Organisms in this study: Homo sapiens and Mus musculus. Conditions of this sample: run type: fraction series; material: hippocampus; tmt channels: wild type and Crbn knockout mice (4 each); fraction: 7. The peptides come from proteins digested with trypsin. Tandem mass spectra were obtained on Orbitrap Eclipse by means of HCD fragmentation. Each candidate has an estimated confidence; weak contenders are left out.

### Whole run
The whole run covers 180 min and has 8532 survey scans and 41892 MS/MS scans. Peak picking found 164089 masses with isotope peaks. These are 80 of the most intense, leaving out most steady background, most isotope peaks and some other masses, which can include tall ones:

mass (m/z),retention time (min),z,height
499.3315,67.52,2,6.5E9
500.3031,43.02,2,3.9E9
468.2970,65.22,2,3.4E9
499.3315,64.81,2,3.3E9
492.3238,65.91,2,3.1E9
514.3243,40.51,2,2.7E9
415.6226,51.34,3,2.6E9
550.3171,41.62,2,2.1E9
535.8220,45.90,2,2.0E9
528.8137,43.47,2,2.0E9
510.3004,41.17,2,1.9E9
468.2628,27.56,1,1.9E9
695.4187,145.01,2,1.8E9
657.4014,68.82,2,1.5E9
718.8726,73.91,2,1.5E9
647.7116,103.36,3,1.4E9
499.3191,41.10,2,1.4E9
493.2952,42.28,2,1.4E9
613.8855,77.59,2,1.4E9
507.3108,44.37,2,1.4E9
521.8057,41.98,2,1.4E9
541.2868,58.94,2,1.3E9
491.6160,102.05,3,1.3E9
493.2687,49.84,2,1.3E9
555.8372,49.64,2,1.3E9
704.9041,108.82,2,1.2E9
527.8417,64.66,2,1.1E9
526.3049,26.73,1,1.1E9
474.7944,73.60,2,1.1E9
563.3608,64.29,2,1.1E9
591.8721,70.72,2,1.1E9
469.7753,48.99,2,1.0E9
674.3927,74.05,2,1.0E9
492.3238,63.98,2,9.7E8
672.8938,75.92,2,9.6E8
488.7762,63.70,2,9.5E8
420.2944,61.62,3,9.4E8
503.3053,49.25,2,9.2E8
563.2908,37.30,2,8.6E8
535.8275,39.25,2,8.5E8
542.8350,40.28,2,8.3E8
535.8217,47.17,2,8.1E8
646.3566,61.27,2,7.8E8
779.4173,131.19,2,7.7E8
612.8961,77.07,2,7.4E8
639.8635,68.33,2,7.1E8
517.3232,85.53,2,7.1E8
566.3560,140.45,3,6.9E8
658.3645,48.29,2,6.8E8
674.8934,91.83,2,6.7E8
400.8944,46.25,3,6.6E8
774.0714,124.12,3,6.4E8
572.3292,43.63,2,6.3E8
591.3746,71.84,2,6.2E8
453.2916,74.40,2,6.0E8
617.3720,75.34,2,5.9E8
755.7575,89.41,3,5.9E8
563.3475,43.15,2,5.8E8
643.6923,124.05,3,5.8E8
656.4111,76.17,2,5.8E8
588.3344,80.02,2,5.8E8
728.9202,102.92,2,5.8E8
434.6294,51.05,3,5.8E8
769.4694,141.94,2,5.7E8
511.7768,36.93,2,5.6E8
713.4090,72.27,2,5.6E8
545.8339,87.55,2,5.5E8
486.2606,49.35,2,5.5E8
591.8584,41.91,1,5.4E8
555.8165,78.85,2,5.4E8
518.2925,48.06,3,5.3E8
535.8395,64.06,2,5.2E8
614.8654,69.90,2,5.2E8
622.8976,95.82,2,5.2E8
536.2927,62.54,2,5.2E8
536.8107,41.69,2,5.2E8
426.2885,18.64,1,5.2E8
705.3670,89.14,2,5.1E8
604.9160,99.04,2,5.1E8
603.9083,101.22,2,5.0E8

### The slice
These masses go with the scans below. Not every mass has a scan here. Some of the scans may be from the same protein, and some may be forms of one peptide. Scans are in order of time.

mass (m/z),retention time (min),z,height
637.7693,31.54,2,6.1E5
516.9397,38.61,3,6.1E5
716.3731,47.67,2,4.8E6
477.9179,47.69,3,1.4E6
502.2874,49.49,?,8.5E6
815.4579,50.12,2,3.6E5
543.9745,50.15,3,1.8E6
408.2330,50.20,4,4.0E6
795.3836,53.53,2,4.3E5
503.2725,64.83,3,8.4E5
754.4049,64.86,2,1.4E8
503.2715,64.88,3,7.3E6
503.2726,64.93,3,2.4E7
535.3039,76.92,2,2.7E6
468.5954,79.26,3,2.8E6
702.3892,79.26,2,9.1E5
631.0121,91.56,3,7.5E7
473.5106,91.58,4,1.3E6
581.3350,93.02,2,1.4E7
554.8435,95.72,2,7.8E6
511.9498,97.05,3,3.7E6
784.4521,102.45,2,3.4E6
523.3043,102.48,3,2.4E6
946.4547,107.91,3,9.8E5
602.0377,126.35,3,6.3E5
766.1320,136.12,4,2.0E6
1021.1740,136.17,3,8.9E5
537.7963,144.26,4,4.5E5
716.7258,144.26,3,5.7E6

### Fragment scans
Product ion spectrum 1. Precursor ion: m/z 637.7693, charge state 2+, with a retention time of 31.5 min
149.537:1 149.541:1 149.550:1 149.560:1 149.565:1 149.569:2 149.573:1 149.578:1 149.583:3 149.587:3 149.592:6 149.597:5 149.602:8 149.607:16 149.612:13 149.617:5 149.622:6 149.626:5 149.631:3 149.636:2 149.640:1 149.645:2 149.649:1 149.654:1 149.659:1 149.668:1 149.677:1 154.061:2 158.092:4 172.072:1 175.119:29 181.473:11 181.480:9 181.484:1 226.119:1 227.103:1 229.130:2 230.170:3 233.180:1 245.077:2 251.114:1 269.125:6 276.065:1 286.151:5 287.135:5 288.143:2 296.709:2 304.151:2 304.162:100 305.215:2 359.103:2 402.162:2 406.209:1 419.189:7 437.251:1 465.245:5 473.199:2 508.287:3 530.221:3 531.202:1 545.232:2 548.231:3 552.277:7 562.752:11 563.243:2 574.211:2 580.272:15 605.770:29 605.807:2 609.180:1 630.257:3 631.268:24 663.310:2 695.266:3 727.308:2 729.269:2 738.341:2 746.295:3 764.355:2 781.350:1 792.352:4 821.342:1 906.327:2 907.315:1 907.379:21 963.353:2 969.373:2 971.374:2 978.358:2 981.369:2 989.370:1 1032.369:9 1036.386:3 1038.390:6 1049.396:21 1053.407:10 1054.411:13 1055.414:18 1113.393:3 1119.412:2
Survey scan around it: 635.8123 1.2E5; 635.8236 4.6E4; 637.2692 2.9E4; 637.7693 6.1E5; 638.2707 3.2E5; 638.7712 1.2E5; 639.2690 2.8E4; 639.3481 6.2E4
Peptide matches:
* [TMTpro]-C[Carbamidomethyl]DM[Oxidation]EDER (99%)
Protein: Ras-related protein Rab-3C (Rab3c, P62823) (or a close relative)
Ions assigned: 175.12 [y1+]; 304.16 [y2+]; 419.19 [y3+]; 548.23 [y4+]; 695.27 [y5+]; 465.25 [b1+]; 580.27 [b2+]; 727.31 [b3+]; 971.37 [b5+]; 158.09 [y1-NH3+]; 286.15 [y2-H2O+]; 287.14 [y2-NH3+]; 402.16 [y3-NH3+]; 530.22 [y4-H2O+]; 531.20 [y4-NH3+]; 631.27 [y5-CH4SO+]; 746.30 [y6-CH4SO+]; 663.31 [b3-CH4SO+]; 792.35 [b4-CH4SO+]; 907.38 [b5-CH4SO+]; 437.25 [a1+]; 552.28 [a2+]; 605.77 [p-CH4SO++]; 305.22 [cleaved tag]

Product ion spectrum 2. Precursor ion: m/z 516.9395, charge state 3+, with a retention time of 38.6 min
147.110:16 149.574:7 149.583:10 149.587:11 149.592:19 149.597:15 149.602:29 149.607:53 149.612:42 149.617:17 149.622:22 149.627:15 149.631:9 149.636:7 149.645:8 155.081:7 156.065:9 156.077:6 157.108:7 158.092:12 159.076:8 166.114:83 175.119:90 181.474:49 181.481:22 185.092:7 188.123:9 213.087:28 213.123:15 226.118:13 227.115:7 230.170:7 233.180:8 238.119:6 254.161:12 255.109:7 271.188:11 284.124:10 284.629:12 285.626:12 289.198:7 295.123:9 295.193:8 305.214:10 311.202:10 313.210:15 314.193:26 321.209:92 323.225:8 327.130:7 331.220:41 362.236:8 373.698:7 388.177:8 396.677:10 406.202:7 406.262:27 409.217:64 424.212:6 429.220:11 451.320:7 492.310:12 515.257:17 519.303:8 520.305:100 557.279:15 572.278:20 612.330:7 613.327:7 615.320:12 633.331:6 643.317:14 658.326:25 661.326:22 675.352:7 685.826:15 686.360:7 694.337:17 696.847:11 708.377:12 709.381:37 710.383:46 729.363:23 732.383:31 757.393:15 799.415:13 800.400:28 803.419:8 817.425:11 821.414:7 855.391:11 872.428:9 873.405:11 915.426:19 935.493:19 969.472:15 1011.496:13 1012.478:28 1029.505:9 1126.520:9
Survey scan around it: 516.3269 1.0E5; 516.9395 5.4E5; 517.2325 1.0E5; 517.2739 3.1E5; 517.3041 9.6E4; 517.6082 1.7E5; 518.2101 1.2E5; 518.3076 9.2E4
Peptide matches:
* [TMTpro]-TNPDAATQN[Deamidated]RR (99%)
Protein: Gamma-aminobutyric acid type B receptor subunit 2 (Gabbr2, Q80T41)
Ions assigned: 175.12 [y1+]; 331.22 [y2+]; 166.11 [y2++]; 675.35 [y5+]; 373.70 [y6++]; 817.43 [y7+]; 409.22 [y7++]; 1029.51 [y9+]; 515.26 [y9++]; 572.28 [y10++]; 406.26 [b1+]; 520.31 [b2+]; 732.38 [b4+]; 803.42 [b5+]; 157.11 [y1-H2O+]; 158.09 [y1-NH3+]; 313.21 [y2-H2O+]; 314.19 [y2-NH3+]; 429.22 [y3-NH3+]; 557.28 [y4-NH3+]; 658.33 [y5-NH3+]; 729.36 [y6-NH3+]; 799.42 [y7-H2O+]; 800.40 [y7-NH3+]; 915.43 [y8-NH3+]; 1011.50 [y9-H2O+]; 1012.48 [y9-NH3+]; 1126.52 [y10-NH3+]; 492.31 [a2+]; 185.09 [int(PD-CO)]; 213.09 [int(PD)]; 284.12 [int(PDA)]; 327.13 [int(NPD)]; 305.21 [cleaved tag]

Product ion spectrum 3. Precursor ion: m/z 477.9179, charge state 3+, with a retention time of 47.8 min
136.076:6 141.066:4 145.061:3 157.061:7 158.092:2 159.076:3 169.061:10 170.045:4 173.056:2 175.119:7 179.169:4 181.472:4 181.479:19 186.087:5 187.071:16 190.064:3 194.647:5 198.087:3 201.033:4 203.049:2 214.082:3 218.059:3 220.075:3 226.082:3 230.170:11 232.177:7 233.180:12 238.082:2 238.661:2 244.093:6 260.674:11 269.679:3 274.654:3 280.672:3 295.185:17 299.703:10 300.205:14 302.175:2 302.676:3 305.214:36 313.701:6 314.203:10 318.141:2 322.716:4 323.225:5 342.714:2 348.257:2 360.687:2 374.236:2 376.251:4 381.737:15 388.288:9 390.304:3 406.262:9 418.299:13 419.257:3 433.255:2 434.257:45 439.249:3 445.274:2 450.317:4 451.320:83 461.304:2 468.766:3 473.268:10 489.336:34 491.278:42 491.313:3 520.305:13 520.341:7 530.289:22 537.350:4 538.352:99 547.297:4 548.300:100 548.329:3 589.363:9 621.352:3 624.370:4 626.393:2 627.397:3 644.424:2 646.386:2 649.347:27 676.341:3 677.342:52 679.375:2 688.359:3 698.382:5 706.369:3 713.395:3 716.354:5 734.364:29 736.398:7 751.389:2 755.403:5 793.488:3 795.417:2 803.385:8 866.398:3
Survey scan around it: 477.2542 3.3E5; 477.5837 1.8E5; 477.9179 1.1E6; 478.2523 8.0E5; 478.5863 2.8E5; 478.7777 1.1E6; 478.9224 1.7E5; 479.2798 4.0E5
Peptide matches:
* [TMTpro]-EGGEGC[Carbamidomethyl]SK[TMTpro] (99%)
Protein: 17S U2 SnRNP complex component HTATSF1 (Htatsf1, Q8BGC0)
Ions assigned: 451.32 [y1+]; 538.35 [y2+]; 269.68 [y2++]; 698.38 [y3+]; 755.40 [y4+]; 434.26 [b1+]; 491.28 [b2+]; 548.30 [b3+]; 677.34 [b4+]; 734.36 [b5+]; 520.34 [y2-H2O+]; 260.67 [y2-H2O++]; 473.27 [b2-H2O+]; 530.29 [b3-H2O+]; 716.35 [b5-H2O+]; 406.26 [a1+]; 520.31 [a3+]; 649.35 [a4+]; 706.37 [a5+]; 159.08 [int(GE-CO)]; 169.06 [int(GE-H2O)]; 187.07 [int(GE)]; 190.06 [int(GC[Carbamidomethyl]-CO)]; 218.06 [int(GC[Carbamidomethyl])]; 226.08 [int(GGE-H2O)]; 244.09 [int(GGE)]; 305.21 [cleaved tag]

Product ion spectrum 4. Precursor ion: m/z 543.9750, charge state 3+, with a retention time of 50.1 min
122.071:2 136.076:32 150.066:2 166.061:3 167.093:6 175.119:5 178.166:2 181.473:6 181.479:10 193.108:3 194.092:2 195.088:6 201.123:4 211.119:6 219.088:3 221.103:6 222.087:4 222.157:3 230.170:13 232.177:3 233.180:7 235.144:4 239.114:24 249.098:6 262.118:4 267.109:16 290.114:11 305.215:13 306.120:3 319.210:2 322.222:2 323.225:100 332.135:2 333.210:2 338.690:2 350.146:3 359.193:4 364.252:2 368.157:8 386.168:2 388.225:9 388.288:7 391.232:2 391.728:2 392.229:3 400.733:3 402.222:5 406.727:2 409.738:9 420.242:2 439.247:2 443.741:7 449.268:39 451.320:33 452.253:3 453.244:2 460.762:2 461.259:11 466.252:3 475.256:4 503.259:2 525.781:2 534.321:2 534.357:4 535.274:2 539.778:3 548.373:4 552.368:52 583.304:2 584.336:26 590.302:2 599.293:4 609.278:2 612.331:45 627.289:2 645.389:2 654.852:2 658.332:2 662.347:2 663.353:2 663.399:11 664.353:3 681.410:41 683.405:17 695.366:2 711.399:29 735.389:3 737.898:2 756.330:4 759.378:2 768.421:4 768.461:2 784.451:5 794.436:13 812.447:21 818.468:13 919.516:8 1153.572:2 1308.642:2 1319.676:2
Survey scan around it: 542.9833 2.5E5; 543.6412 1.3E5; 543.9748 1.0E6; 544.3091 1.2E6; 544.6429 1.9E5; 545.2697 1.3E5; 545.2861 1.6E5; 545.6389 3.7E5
Peptide matches:
* [TMTpro]-GSYVTHETK[TMTpro] (99%)
Protein: Dynein light chain 2, cytoplasmic (Dynll2, Q9D0M5) (or a close relative)
Ions assigned: 451.32 [y1+]; 552.37 [y2+]; 681.41 [y3+]; 818.47 [y4+]; 409.74 [y4++]; 919.52 [y5+]; 449.27 [b2+]; 612.33 [b3+]; 711.40 [b4+]; 812.45 [b5+]; 475.26 [b6++]; 539.78 [b7++]; 590.30 [b8++]; 534.36 [y2-H2O+]; 663.40 [y3-H2O+]; 400.73 [y4-H2O++]; 794.44 [b5-H2O+]; 466.25 [b6-H2O++]; 584.34 [a3+]; 683.41 [a4+]; 784.45 [a5+]; 201.12 [int(VT)]; 211.12 [int(TH-CO)]; 221.10 [int(TH-H2O)]; 239.11 [int(TH)]; 249.10 [int(HE-H2O)]; 267.11 [int(HE)]; 350.15 [int(THE-H2O)]; 368.16 [int(THE)]; 136.08 [immonium Y]; 305.22 [cleaved tag]

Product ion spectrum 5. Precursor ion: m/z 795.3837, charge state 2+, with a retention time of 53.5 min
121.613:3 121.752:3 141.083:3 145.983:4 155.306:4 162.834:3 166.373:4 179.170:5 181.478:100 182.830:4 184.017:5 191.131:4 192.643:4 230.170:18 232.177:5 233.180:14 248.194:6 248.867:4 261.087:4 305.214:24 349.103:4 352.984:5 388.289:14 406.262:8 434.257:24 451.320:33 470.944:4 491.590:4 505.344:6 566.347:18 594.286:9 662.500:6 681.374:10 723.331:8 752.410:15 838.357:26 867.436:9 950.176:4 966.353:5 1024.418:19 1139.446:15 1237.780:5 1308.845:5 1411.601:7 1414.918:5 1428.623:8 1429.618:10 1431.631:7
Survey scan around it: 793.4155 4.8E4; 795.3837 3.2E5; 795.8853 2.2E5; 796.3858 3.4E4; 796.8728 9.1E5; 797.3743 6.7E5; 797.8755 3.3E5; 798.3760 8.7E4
Peptide matches:
* [TMTpro]-EC[Carbamidomethyl]EDADDK[TMTpro] (99%)
Protein: 17S U2 SnRNP complex component HTATSF1 (Htatsf1, Q8BGC0)
Ions assigned: 451.32 [y1+]; 566.35 [y2+]; 681.37 [y3+]; 752.41 [y4+]; 867.44 [y5+]; 434.26 [b1+]; 594.29 [b2+]; 723.33 [b3+]; 838.36 [b4+]; 1024.42 [b6+]; 1139.45 [b7+]; 406.26 [a1+]; 305.21 [cleaved tag]

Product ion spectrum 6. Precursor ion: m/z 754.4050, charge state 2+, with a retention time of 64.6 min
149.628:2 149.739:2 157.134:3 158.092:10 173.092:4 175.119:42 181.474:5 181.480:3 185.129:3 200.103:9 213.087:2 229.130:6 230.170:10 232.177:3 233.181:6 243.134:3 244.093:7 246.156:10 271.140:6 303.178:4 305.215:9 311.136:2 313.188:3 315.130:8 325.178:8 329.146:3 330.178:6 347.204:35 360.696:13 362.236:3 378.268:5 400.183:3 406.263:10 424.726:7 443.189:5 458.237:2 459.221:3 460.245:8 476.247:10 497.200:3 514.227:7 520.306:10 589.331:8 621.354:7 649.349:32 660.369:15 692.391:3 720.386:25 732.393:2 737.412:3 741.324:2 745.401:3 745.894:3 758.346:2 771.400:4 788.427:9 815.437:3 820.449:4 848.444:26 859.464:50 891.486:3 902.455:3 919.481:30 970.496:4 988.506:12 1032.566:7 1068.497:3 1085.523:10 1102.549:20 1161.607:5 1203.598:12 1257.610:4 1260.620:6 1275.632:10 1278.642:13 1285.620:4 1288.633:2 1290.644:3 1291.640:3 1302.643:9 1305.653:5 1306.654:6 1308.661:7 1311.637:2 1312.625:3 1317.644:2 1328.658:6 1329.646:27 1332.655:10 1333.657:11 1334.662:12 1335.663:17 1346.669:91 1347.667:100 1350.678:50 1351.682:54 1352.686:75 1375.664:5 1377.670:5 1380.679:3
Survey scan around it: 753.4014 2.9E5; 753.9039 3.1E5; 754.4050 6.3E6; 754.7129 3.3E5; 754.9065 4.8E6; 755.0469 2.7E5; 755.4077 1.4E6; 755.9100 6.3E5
Peptide matches:
* [TMTpro]-TNEAQAIETAR (99%)
Protein: Ubiquitin-conjugating enzyme E2 N (Ube2n, P61089) (or a close relative)
Ions assigned: 175.12 [y1+]; 246.16 [y2+]; 347.20 [y3+]; 476.25 [y4+]; 589.33 [y5+]; 660.37 [y6+]; 788.43 [y7+]; 859.46 [y8+]; 988.51 [y9+]; 1102.55 [y10+]; 406.26 [b1+]; 520.31 [b2+]; 649.35 [b3+]; 720.39 [b4+]; 848.44 [b5+]; 919.48 [b6+]; 1032.57 [b7+]; 1161.61 [b8+]; 158.09 [y1-NH3+]; 229.13 [y2-NH3+]; 330.18 [y3-NH3+]; 458.24 [y4-H2O+]; 459.22 [y4-NH3+]; 771.40 [y7-NH3+]; 970.50 [y9-H2O+]; 1085.52 [y10-NH3+]; 902.46 [b6-NH3+]; 378.27 [a1+]; 621.35 [a3+]; 692.39 [a4+]; 820.45 [a5+]; 891.49 [a6+]; 745.40 [p-H2O++]; 745.89 [p-NH3++]; 271.14 [int(AQA)]; 311.14 [int(EAQ-H2O)]; 313.19 [int(QAI)]; 315.13 [int(NEA)]; 329.15 [int(EAQ)]; 400.18 [int(EAQA)]; 443.19 [int(NEAQ)]; 305.22 [cleaved tag]

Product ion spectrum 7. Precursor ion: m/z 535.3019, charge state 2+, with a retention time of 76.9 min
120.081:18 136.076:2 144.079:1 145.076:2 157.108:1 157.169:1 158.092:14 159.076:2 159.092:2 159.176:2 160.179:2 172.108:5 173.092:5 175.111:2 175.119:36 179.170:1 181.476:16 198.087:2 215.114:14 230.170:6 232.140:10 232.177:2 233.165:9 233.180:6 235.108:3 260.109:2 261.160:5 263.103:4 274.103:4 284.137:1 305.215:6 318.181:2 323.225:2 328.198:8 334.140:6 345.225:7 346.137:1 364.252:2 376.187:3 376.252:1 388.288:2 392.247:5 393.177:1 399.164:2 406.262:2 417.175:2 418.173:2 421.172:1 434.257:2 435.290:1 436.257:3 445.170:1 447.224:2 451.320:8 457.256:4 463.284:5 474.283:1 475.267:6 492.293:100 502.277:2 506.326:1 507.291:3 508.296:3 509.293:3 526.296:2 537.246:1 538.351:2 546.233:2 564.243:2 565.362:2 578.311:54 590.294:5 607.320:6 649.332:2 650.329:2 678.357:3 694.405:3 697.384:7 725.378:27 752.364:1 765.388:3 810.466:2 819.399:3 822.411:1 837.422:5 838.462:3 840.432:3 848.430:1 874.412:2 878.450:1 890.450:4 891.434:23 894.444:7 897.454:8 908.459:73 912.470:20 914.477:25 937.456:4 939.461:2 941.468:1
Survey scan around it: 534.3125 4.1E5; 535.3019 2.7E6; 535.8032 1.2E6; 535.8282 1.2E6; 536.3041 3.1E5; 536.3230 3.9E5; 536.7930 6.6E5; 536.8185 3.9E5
Peptide matches:
* [TMTpro]-SADFLGR (99%)
Protein: Multiple C2 and transmembrane domain-containing protein 1 (Mctp1, E9PV86)
Ions assigned: 175.12 [y1+]; 232.14 [y2+]; 345.23 [y3+]; 492.29 [y4+]; 607.32 [y5+]; 678.36 [y6+]; 392.25 [b1+]; 463.28 [b2+]; 578.31 [b3+]; 725.38 [b4+]; 838.46 [b5+]; 157.11 [y1-H2O+]; 158.09 [y1-NH3+]; 215.11 [y2-NH3+]; 328.20 [y3-NH3+]; 474.28 [y4-H2O+]; 475.27 [y4-NH3+]; 590.29 [y5-NH3+]; 364.25 [a1+]; 435.29 [a2+]; 697.38 [a4+]; 810.47 [a5+]; 526.30 [p-H2O++]; 233.17 [int(FL-CO)]; 235.11 [int(DF-CO)]; 261.16 [int(FL)]; 263.10 [int(DF)]; 318.18 [int(FLG)]; 334.14 [int(ADF)]; 376.19 [int(DFL)]; 447.22 [int(ADFL)]; 120.08 [immonium F]; 305.22 [cleaved tag]

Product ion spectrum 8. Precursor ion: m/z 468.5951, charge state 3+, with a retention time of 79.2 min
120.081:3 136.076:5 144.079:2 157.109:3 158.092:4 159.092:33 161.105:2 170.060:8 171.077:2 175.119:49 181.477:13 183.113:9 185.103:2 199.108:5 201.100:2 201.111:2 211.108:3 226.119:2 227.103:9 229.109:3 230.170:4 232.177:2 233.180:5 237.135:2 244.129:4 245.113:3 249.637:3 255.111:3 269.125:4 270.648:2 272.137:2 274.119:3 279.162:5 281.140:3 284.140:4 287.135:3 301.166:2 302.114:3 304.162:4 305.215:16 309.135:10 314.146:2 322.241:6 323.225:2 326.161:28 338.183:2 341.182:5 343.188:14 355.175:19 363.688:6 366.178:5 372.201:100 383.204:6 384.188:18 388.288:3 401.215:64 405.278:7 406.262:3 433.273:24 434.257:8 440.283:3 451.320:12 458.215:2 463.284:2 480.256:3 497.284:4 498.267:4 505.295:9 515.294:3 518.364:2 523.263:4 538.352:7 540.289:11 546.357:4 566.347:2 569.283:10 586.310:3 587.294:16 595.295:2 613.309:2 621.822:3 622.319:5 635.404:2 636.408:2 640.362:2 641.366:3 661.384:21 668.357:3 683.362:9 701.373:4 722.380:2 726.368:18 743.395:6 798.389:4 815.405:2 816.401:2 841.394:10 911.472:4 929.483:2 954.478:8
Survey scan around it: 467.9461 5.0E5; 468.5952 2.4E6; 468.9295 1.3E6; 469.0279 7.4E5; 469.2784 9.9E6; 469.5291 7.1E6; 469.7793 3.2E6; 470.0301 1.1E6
Peptide matches:
* [TMTpro]-QLDWRPER (99%)
Protein: 17S U2 SnRNP complex component HTATSF1 (Htatsf1, Q8BGC0)
Ions assigned: 175.12 [y1+]; 304.16 [y2+]; 401.22 [y3+]; 201.11 [y3++]; 279.16 [y4++]; 743.40 [y5+]; 372.20 [y5++]; 433.27 [b1+]; 546.36 [b2+]; 661.38 [b3+]; 157.11 [y1-H2O+]; 158.09 [y1-NH3+]; 287.14 [y2-NH3+]; 383.20 [y3-H2O+]; 384.19 [y3-NH3+]; 540.29 [y4-NH3+]; 270.65 [y4-NH3++]; 726.37 [y5-NH3+]; 363.69 [y5-NH3++]; 841.39 [y6-NH3+]; 954.48 [y7-NH3+]; 405.28 [a1+]; 518.36 [a2+]; 199.11 [int(PE-CO)]; 227.10 [int(PE)]; 274.12 [int(DW-CO)]; 302.11 [int(DW)]; 343.19 [int(WR)]; 458.22 [int(DWR)]; 569.28 [int(WRPE)]; 159.09 [immonium W]; 305.22 [cleaved tag]

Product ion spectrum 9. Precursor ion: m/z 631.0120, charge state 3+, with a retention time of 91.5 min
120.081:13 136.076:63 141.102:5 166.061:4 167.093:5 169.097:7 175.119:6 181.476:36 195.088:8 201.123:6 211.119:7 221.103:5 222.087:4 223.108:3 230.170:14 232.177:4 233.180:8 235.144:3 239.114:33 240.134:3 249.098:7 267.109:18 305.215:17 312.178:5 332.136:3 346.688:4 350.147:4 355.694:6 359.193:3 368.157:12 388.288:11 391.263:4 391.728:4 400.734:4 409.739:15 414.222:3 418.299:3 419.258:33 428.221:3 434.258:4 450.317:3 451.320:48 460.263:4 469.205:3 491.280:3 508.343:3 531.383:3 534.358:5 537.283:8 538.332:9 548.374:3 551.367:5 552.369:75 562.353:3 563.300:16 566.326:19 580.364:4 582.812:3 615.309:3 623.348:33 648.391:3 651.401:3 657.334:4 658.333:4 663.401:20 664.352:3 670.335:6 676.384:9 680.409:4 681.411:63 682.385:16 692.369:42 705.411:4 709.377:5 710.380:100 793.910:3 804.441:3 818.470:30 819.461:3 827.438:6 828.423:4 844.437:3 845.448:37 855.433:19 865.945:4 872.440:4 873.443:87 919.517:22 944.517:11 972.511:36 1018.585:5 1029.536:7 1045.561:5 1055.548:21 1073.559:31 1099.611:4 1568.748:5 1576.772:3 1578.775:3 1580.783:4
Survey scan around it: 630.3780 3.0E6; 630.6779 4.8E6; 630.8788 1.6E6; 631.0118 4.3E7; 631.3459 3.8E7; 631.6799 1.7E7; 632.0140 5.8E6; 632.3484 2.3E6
Compared with scan 4, the neutral mass is about 261.11 Da heavier. Shared peaks include scan 4's y1+, y2+, y3+, y4+, y4++ and y5+. Shifted by that mass, divided by the ion's charge: that scan's b2+ to 710.38 (b4+ here), b3+ to 873.44 (b5+ here), b4+ to 972.51 (b6+ here), b5+ to 1073.56 (b7+ here), b7++ to 670.34 (b9++ here).
Peptide matches:
* [TMTpro]-NFGSYVTHETK[TMTpro] (99%)
Protein: Dynein light chain 2, cytoplasmic (Dynll2, Q9D0M5) (or a close relative)
Ions assigned: 451.32 [y1+]; 552.37 [y2+]; 681.41 [y3+]; 818.47 [y4+]; 409.74 [y4++]; 919.52 [y5+]; 460.26 [y5++]; 1018.59 [y6+]; 419.26 [b1+]; 566.33 [b2+]; 623.35 [b3+]; 710.38 [b4+]; 873.44 [b5+]; 972.51 [b6+]; 1073.56 [b7+]; 670.34 [b9++]; 534.36 [y2-H2O+]; 663.40 [y3-H2O+]; 400.73 [y4-H2O++]; 582.81 [y7-NH3++]; 692.37 [b4-H2O+]; 855.43 [b5-H2O+]; 1055.55 [b7-H2O+]; 391.26 [a1+]; 538.33 [a2+]; 682.39 [a4+]; 845.45 [a5+]; 944.52 [a6+]; 1045.56 [a7+]; 201.12 [int(VT)]; 211.12 [int(TH-CO)]; 221.10 [int(TH-H2O)]; 239.11 [int(TH)]; 249.10 [int(HE-H2O)]; 267.11 [int(HE)]; 350.15 [int(THE-H2O)]; 368.16 [int(THE)]; 469.21 [int(THET)]; 120.08 [immonium F]; 136.08 [immonium Y]; 305.22 [cleaved tag]

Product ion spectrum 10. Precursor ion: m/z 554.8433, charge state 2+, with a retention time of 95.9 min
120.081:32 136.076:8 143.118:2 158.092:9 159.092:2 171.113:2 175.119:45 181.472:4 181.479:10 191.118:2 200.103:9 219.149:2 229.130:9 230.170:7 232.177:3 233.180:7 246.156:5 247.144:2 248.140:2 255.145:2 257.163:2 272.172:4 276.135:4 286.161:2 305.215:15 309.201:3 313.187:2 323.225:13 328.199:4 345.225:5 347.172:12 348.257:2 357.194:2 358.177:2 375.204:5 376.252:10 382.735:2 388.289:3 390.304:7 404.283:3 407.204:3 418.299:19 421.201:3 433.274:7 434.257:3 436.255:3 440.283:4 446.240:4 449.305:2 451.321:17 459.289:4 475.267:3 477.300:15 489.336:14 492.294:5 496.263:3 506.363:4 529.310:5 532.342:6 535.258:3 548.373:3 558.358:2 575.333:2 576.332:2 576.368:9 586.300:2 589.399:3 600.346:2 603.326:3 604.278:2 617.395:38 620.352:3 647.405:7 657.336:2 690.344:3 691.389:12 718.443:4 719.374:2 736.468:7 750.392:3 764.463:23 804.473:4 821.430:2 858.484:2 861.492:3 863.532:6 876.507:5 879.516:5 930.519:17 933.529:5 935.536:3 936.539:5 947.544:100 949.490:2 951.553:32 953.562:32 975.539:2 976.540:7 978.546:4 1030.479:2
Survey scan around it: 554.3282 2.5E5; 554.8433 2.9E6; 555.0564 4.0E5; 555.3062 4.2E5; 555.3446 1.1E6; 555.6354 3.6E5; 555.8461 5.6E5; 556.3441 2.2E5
Peptide matches:
* [TMTpro]-LAQFVAR (99%)
Protein: Calcium homeostasis endoplasmic reticulum protein (Cherp, Q8CGZ0)
Ions assigned: 175.12 [y1+]; 246.16 [y2+]; 345.23 [y3+]; 492.29 [y4+]; 620.35 [y5+]; 691.39 [y6+]; 418.30 [b1+]; 489.34 [b2+]; 617.40 [b3+]; 764.46 [b4+]; 863.53 [b5+]; 158.09 [y1-NH3+]; 229.13 [y2-NH3+]; 328.20 [y3-NH3+]; 475.27 [y4-NH3+]; 603.33 [y5-NH3+]; 390.30 [a1+]; 589.40 [a3+]; 736.47 [a4+]; 347.17 [int(AQF)]; 375.20 [int(QFV)]; 446.24 [int(AQFV)]; 120.08 [immonium F]; 305.22 [cleaved tag]

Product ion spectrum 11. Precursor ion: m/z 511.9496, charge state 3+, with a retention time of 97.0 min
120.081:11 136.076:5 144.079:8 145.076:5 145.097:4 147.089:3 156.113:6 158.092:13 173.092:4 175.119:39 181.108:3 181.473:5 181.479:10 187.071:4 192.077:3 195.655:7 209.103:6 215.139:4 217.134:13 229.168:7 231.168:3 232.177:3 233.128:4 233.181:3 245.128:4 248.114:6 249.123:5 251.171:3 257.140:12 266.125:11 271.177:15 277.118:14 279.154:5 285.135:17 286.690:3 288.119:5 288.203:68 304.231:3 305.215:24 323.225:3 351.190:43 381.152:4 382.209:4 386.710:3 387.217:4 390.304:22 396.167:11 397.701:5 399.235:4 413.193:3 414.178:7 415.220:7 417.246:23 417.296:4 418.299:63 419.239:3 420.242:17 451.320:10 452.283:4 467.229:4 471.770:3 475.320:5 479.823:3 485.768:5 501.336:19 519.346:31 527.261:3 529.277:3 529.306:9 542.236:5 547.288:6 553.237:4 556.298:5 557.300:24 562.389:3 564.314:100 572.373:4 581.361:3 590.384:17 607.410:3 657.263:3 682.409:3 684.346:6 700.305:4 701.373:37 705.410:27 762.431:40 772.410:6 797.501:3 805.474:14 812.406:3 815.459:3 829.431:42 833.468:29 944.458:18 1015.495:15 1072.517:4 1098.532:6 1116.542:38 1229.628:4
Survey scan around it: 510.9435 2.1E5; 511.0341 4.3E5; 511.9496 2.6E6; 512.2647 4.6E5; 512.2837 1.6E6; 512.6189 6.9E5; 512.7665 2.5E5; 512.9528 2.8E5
Peptide matches:
* [TMTpro]-ITADGAHFELR (99%)
Protein: Calcium homeostasis endoplasmic reticulum protein (Cherp, Q8CGZ0)
Ions assigned: 175.12 [y1+]; 288.20 [y2+]; 417.25 [y3+]; 564.31 [y4+]; 701.37 [y5+]; 351.19 [y5++]; 772.41 [y6+]; 386.71 [y6++]; 829.43 [y7+]; 415.22 [y7++]; 944.46 [y8+]; 1015.50 [y9+]; 1116.54 [y10+]; 418.30 [b1+]; 519.35 [b2+]; 590.38 [b3+]; 705.41 [b4+]; 762.43 [b5+]; 833.47 [b6+]; 485.77 [b7++]; 158.09 [y1-NH3+]; 271.18 [y2-NH3+]; 399.24 [y3-H2O+]; 547.29 [y4-NH3+]; 684.35 [y5-NH3+]; 812.41 [y7-NH3+]; 1098.53 [y10-H2O+]; 501.34 [b2-H2O+]; 572.37 [b3-H2O+]; 815.46 [b6-H2O+]; 390.30 [a1+]; 562.39 [a3+]; 805.47 [a6+]; 145.10 [int(TA-CO)]; 173.09 [int(TA)]; 181.11 [int(AH-CO)]; 187.07 [int(AD)]; 209.10 [int(AH)]; 249.12 [int(FE-CO)]; 257.14 [int(HF-CO)]; 266.13 [int(GAH)]; 277.12 [int(FE)]; 285.14 [int(HF)]; 288.12 [int(TAD)]; 381.15 [int(DGAH)]; 396.17 [int(HFE-H2O)]; 413.19 [int(GAHF)]; 414.18 [int(HFE)]; 527.26 [int(HFEL)]; 120.08 [immonium F]; 305.22 [cleaved tag]

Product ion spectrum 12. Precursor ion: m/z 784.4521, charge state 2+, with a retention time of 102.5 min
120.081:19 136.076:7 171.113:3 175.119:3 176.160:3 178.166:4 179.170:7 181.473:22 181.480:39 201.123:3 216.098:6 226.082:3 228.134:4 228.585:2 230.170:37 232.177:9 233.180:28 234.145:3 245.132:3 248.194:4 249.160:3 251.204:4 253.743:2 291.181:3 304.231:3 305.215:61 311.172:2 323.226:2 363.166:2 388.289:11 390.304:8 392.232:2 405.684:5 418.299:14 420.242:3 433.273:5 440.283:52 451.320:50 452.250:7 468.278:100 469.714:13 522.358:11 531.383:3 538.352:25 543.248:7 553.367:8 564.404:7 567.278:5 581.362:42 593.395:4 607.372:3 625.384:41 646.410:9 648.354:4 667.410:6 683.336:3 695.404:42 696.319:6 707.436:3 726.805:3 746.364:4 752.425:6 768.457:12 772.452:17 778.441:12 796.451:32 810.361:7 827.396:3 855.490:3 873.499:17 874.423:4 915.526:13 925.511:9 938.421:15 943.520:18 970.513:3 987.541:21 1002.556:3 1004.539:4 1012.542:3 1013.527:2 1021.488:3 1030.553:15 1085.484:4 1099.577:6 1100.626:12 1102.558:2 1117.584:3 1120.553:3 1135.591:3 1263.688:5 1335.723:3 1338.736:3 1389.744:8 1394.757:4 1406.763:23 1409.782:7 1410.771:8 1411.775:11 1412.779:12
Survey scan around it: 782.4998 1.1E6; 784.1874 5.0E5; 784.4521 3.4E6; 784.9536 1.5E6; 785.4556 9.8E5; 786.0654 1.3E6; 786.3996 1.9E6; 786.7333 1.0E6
Peptide matches:
* [TMTpro]-YLNTFSSK[TMTpro] (99%)
Protein: Coronin-1C (Coro1c, Q9WUM4) (or a close relative)
Ions assigned: 451.32 [y1+]; 538.35 [y2+]; 625.38 [y3+]; 772.45 [y4+]; 873.50 [y5+]; 987.54 [y6+]; 1100.63 [y7+]; 468.28 [b1+]; 581.36 [b2+]; 695.40 [b3+]; 796.45 [b4+]; 943.52 [b5+]; 1030.55 [b6+]; 1117.58 [b7+]; 607.37 [y3-H2O+]; 855.49 [y5-H2O+]; 970.51 [y6-NH3+]; 778.44 [b4-H2O+]; 925.51 [b5-H2O+]; 1012.54 [b6-H2O+]; 1013.53 [b6-NH3+]; 1099.58 [b7-H2O+]; 440.28 [a1+]; 553.37 [a2+]; 667.41 [a3+]; 768.46 [a4+]; 915.53 [a5+]; 1002.56 [a6+]; 216.10 [int(NT)]; 228.13 [int(LN)]; 363.17 [int(NTF)]; 120.08 [immonium F]; 136.08 [immonium Y]; 305.22 [cleaved tag]

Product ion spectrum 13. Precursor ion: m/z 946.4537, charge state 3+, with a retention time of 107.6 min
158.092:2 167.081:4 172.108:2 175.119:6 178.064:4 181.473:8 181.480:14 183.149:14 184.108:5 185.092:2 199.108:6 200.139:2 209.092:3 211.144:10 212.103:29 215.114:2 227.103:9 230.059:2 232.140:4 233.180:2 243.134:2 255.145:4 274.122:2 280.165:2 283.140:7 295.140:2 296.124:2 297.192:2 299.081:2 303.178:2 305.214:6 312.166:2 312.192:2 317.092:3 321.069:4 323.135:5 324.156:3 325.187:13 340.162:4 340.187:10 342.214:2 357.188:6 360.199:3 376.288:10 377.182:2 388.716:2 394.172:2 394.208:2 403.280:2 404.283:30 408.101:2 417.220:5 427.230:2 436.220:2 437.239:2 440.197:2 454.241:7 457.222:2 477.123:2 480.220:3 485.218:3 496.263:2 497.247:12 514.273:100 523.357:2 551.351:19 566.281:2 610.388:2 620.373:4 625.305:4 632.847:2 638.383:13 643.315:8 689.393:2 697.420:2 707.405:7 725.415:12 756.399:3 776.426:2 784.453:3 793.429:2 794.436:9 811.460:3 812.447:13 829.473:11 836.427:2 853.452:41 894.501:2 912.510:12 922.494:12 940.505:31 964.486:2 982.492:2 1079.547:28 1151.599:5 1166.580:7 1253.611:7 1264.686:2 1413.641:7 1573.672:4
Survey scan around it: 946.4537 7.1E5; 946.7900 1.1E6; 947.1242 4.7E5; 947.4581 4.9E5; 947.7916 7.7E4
Peptide matches:
* [TMTpro]-VFSSSQPNLC[Carbamidomethyl]C[Carbamidomethyl]SSPEPLEPGGAGR (99%)
Protein: Multiple C2 and transmembrane domain-containing protein 1 (Mctp1, E9PV86)
Ions assigned: 175.12 [y1+]; 232.14 [y2+]; 303.18 [y3+]; 360.20 [y4+]; 417.22 [y5+]; 514.27 [y6+]; 643.32 [y7+]; 756.40 [y8+]; 853.45 [y9+]; 427.23 [y9++]; 982.49 [y10+]; 1079.55 [y11+]; 1166.58 [y12+]; 1253.61 [y13+]; 1413.64 [y14+]; 1573.67 [y15+]; 404.28 [b1+]; 551.35 [b2+]; 638.38 [b3+]; 725.42 [b4+]; 812.45 [b5+]; 940.51 [b6+]; 1151.60 [b8+]; 1264.69 [b9+]; 158.09 [y1-NH3+]; 215.11 [y2-NH3+]; 497.25 [y6-NH3+]; 625.31 [y7-H2O+]; 836.43 [y9-NH3+]; 964.49 [y10-H2O+]; 620.37 [b3-H2O+]; 707.41 [b4-H2O+]; 794.44 [b5-H2O+]; 922.49 [b6-H2O+]; 376.29 [a1+]; 523.36 [a2+]; 610.39 [a3+]; 697.42 [a4+]; 784.45 [a5+]; 912.51 [a6+]; 167.08 [int(SP-H2O)]; 183.15 [int(PL-CO)]; 184.11 [int(PN-CO)]; 185.09 [int(SP)]; 199.11 [int(PE-CO)]; 209.09 [int(PE-H2O)]; 211.14 [int(PL)]; 212.10 [int(PN)]; 227.10 [int(PE)]; 243.13 [int(LE)]; 274.12 [int(LC[Carbamidomethyl])]; 283.14 [int(PGGA)]; 321.07 [int(C[Carbamidomethyl]C[Carbamidomethyl])]; 324.16 [int(PEP)]; 325.19 [int(PNL)]; 340.16 [int(QPN)]; 340.19 [int(EPL)]; 408.10 [int(C[Carbamidomethyl]C[Carbamidomethyl]S)]; 437.24 [int(PEPL)]; 485.22 [int(PNLC[Carbamidomethyl])]; 566.28 [int(PEPLE)]; 305.21 [cleaved tag]

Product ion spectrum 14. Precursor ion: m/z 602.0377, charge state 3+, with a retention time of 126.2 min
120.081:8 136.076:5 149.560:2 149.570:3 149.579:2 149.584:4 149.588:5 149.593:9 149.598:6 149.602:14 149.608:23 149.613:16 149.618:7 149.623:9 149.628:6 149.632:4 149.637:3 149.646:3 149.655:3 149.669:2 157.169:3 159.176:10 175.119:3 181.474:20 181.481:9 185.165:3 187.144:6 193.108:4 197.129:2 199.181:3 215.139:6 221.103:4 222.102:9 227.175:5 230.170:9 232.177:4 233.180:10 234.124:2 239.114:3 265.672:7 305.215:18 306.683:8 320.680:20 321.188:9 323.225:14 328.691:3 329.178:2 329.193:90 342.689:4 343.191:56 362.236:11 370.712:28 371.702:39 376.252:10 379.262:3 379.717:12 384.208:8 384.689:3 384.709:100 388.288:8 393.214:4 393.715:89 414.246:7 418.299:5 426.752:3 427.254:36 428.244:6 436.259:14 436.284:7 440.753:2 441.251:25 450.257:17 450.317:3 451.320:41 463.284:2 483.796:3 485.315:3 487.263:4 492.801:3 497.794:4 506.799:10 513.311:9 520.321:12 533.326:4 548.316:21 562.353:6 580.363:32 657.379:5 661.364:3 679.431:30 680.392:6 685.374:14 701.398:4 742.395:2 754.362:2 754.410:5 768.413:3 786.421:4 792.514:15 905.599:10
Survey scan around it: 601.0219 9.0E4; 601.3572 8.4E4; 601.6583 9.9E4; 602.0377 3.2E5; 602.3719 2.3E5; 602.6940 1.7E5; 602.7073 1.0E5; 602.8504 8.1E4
Peptide matches:
* [TMTpro]-GWHTILIVEK[TMTpro] (99%)
Protein: Serine/threonine-protein kinase Nek9 (Nek9, Q8K1R7)
Ions assigned: 451.32 [y1+]; 580.36 [y2+]; 679.43 [y3+]; 792.51 [y4+]; 905.60 [y5+]; 362.24 [b1+]; 548.32 [b2+]; 685.37 [b3+]; 343.19 [b3++]; 786.42 [b4+]; 393.72 [b4++]; 450.26 [b5++]; 506.80 [b6++]; 562.35 [y2-H2O+]; 768.41 [b4-H2O+]; 384.71 [b4-H2O++]; 441.25 [b5-H2O++]; 497.79 [b6-H2O++]; 520.32 [a2+]; 657.38 [a3+]; 187.14 [int(TI-CO)]; 197.13 [int(TI-H2O)]; 199.18 [int(IL-CO)]; 215.14 [int(TI)]; 221.10 [int(HT-H2O)]; 227.18 [int(IL)]; 239.11 [int(HT)]; 305.22 [cleaved tag]

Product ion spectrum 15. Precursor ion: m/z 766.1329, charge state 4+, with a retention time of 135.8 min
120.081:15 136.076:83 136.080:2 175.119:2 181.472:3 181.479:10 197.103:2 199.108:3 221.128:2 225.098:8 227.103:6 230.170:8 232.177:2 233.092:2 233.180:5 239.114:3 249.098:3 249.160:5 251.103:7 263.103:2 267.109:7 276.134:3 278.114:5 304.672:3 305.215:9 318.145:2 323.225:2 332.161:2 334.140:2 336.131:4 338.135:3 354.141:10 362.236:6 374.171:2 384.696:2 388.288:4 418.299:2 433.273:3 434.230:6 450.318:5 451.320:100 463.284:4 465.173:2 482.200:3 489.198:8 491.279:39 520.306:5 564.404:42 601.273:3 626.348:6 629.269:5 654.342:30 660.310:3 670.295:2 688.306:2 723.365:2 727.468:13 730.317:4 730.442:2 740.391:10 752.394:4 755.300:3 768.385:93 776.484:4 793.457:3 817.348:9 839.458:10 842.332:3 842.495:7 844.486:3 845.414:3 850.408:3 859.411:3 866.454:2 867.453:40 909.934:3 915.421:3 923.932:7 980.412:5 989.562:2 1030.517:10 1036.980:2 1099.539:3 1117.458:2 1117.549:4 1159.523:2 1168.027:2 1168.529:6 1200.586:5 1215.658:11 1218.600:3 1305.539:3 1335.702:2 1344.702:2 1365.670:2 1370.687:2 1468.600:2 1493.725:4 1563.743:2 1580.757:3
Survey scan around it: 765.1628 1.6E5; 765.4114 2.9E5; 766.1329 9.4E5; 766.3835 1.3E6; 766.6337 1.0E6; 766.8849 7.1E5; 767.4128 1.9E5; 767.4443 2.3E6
Peptide matches:
* [TMTpro]-GEYNVYSTFQSHEPEFDYLK[TMTpro] (99%)
Protein: Serine/threonine-protein phosphatase 2A 55 kDa regulatory subunit B alpha isoform (Ppp2r2a, Q6P1F6) (or a close relative)
Ions assigned: 451.32 [y1+]; 564.40 [y2+]; 727.47 [y3+]; 842.50 [y4+]; 989.56 [y5+]; 1215.66 [y7+]; 1344.70 [y8+]; 362.24 [b1+]; 491.28 [b2+]; 654.34 [b3+]; 768.39 [b4+]; 867.45 [b5+]; 1030.52 [b6+]; 1117.55 [b7+]; 1218.60 [b8+]; 1365.67 [b9+]; 1493.73 [b10+]; 1580.76 [b11+]; 859.41 [b12++]; 923.93 [b13++]; 1036.98 [b15++]; 1168.03 [b17++]; 1099.54 [b7-H2O+]; 1200.59 [b8-H2O+]; 1563.74 [b11-NH3+]; 850.41 [b12-H2O++]; 915.42 [b13-NH3++]; 1159.52 [b17-NH3++]; 463.28 [a2+]; 626.35 [a3+]; 740.39 [a4+]; 839.46 [a5+]; 197.10 [int(SH-CO)]; 199.11 [int(EP-CO)]; 225.10 [int(SH)]; 227.10 [int(EP)]; 233.09 [int(YS-H2O)]; 239.11 [int(HE-CO)]; 249.10 [int(HE-H2O)]; 251.10 [int(YS)]; 263.10 [int(FD)]; 267.11 [int(HE)]; 276.13 [int(FQ)]; 278.11 [int(YN)]; 336.13 [int(SHE-H2O)]; 354.14 [int(SHE)]; 374.17 [int(PEF)]; 482.20 [int(QSHE)]; 489.20 [int(PEFD)]; 120.08 [immonium F]; 136.08 [immonium Y]; 305.22 [cleaved tag]; 1168.53 [b17++ isotope]

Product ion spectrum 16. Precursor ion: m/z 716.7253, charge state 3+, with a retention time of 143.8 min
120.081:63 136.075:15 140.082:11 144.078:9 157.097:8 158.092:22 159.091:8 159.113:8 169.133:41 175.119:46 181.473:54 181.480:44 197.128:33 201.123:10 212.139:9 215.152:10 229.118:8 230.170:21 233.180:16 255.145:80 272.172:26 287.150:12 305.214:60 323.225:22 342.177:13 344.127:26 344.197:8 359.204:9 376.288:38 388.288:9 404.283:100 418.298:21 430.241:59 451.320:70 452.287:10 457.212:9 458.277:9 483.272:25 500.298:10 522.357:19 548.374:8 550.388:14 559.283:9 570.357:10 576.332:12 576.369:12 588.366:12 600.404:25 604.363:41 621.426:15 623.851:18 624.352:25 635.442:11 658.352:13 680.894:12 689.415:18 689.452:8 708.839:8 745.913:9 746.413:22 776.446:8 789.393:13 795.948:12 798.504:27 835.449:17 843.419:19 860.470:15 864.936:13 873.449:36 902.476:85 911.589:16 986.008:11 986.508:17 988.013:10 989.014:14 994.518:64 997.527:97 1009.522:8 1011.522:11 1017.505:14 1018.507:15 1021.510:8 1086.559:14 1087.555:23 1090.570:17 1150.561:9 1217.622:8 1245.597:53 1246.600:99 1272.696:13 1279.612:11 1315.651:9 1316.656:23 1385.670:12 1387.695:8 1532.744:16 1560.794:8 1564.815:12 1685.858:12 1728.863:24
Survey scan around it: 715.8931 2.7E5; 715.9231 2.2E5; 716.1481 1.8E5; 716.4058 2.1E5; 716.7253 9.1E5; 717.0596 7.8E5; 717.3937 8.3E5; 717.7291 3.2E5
Peptide matches:
* [TMTpro]-VPVFRPMDLMVEASPR (99%)
Protein: Serine/threonine-protein phosphatase 2A 55 kDa regulatory subunit B alpha isoform (Ppp2r2a, Q6P1F6)
Ions assigned: 175.12 [y1+]; 272.17 [y2+]; 359.20 [y3+]; 430.24 [y4+]; 559.28 [y5+]; 658.35 [y6+]; 789.39 [y7+]; 902.48 [y8+]; 1017.51 [y9+]; 1245.60 [y11+]; 404.28 [b1+]; 600.40 [b3+]; 452.29 [b5++]; 623.85 [b8++]; 745.91 [b10++]; 158.09 [y1-NH3+]; 255.15 [y2-NH3+]; 342.18 [y3-NH3+]; 376.29 [a1+]; 344.13 [int(PMD)]; 344.20 [int(PVF)]; 457.21 [int(PMDL)]; 500.30 [int(PVFR)]; 120.08 [immonium F]; 305.21 [cleaved tag]; 624.35 [b8++ isotope]; 1018.51 [y9+ isotope]

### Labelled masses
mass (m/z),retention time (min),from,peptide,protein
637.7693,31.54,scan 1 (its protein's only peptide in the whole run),[TMTpro]-C[Carbamidomethyl]DM[Oxidation]EDER,Rab3c (or a close relative) (rests on one peptide)
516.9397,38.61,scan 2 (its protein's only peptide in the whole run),[TMTpro]-TNPDAATQN[Deamidated]RR,Gabbr2 (rests on one peptide)
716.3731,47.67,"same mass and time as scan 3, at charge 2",[TMTpro]-EGGEGC[Carbamidomethyl]SK[TMTpro],Htatsf1
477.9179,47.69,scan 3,[TMTpro]-EGGEGC[Carbamidomethyl]SK[TMTpro],Htatsf1
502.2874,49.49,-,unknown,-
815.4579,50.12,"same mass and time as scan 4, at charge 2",[TMTpro]-GSYVTHETK[TMTpro],Dynll2 (or a close relative)
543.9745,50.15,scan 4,[TMTpro]-GSYVTHETK[TMTpro],Dynll2 (or a close relative)
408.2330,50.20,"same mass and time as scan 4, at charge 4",[TMTpro]-GSYVTHETK[TMTpro],Dynll2 (or a close relative)
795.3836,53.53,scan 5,[TMTpro]-EC[Carbamidomethyl]EDADDK[TMTpro],Htatsf1
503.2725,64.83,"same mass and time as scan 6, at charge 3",[TMTpro]-TNEAQAIETAR,Ube2n (or a close relative)
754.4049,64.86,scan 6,[TMTpro]-TNEAQAIETAR,Ube2n (or a close relative)
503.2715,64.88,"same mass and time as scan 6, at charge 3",[TMTpro]-TNEAQAIETAR,Ube2n (or a close relative)
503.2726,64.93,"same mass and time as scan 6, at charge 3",[TMTpro]-TNEAQAIETAR,Ube2n (or a close relative)
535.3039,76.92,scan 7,[TMTpro]-SADFLGR,Mctp1
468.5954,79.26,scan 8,[TMTpro]-QLDWRPER,Htatsf1
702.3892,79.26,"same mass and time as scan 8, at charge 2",[TMTpro]-QLDWRPER,Htatsf1
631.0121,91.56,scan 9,[TMTpro]-NFGSYVTHETK[TMTpro],Dynll2 (or a close relative)
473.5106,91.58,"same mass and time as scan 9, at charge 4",[TMTpro]-NFGSYVTHETK[TMTpro],Dynll2 (or a close relative)
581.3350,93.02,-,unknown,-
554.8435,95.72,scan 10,[TMTpro]-LAQFVAR,Cherp
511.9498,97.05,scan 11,[TMTpro]-ITADGAHFELR,Cherp
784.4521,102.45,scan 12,[TMTpro]-YLNTFSSK[TMTpro],Coro1c (or a close relative)
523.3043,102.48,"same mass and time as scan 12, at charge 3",[TMTpro]-YLNTFSSK[TMTpro],Coro1c (or a close relative)
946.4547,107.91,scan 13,[TMTpro]-VFSSSQPNLC[Carbamidomethyl]C[Carbamidomethyl]SSPEPLEPGGAGR,Mctp1
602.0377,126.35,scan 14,[TMTpro]-GWHTILIVEK[TMTpro],Nek9
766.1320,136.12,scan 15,[TMTpro]-GEYNVYSTFQSHEPEFDYLK[TMTpro],Ppp2r2a (or a close relative)
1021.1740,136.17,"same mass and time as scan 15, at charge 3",[TMTpro]-GEYNVYSTFQSHEPEFDYLK[TMTpro],Ppp2r2a (or a close relative)
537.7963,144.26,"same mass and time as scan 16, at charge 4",[TMTpro]-VPVFRPMDLMVEASPR,Ppp2r2a
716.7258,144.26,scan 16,[TMTpro]-VPVFRPMDLMVEASPR,Ppp2r2a

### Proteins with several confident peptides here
- Scans 3, 5 and 8: 3 peptides of 17S U2 SnRNP complex component HTATSF1 (Htatsf1, Q8BGC0). These scans cover residues 247-254, 463-470 and 658-665 of its 757 residues.
- Scans 4 and 9: 2 peptides of Dynein light chain 2, cytoplasmic (Dynll2, Q9D0M5). These scans cover residues 61-71 of its 89 residues. Each could also come from a close relative.
- Scans 7 and 13: 2 peptides of Multiple C2 and transmembrane domain-containing protein 1 (Mctp1, E9PV86). These scans cover residues 90-113 and 652-658 of its 951 residues.
- Scans 10 and 11: 2 peptides of Calcium homeostasis endoplasmic reticulum protein (Cherp, Q8CGZ0). These scans cover residues 19-25 and 201-211 of its 936 residues.
- Scans 15 and 16: 2 peptides of Serine/threonine-protein phosphatase 2A 55 kDa regulatory subunit B alpha isoform (Ppp2r2a, Q6P1F6). These scans cover residues 69-88 and 154-169 of its 447 residues. 1 of the peptides could also come from a close relative.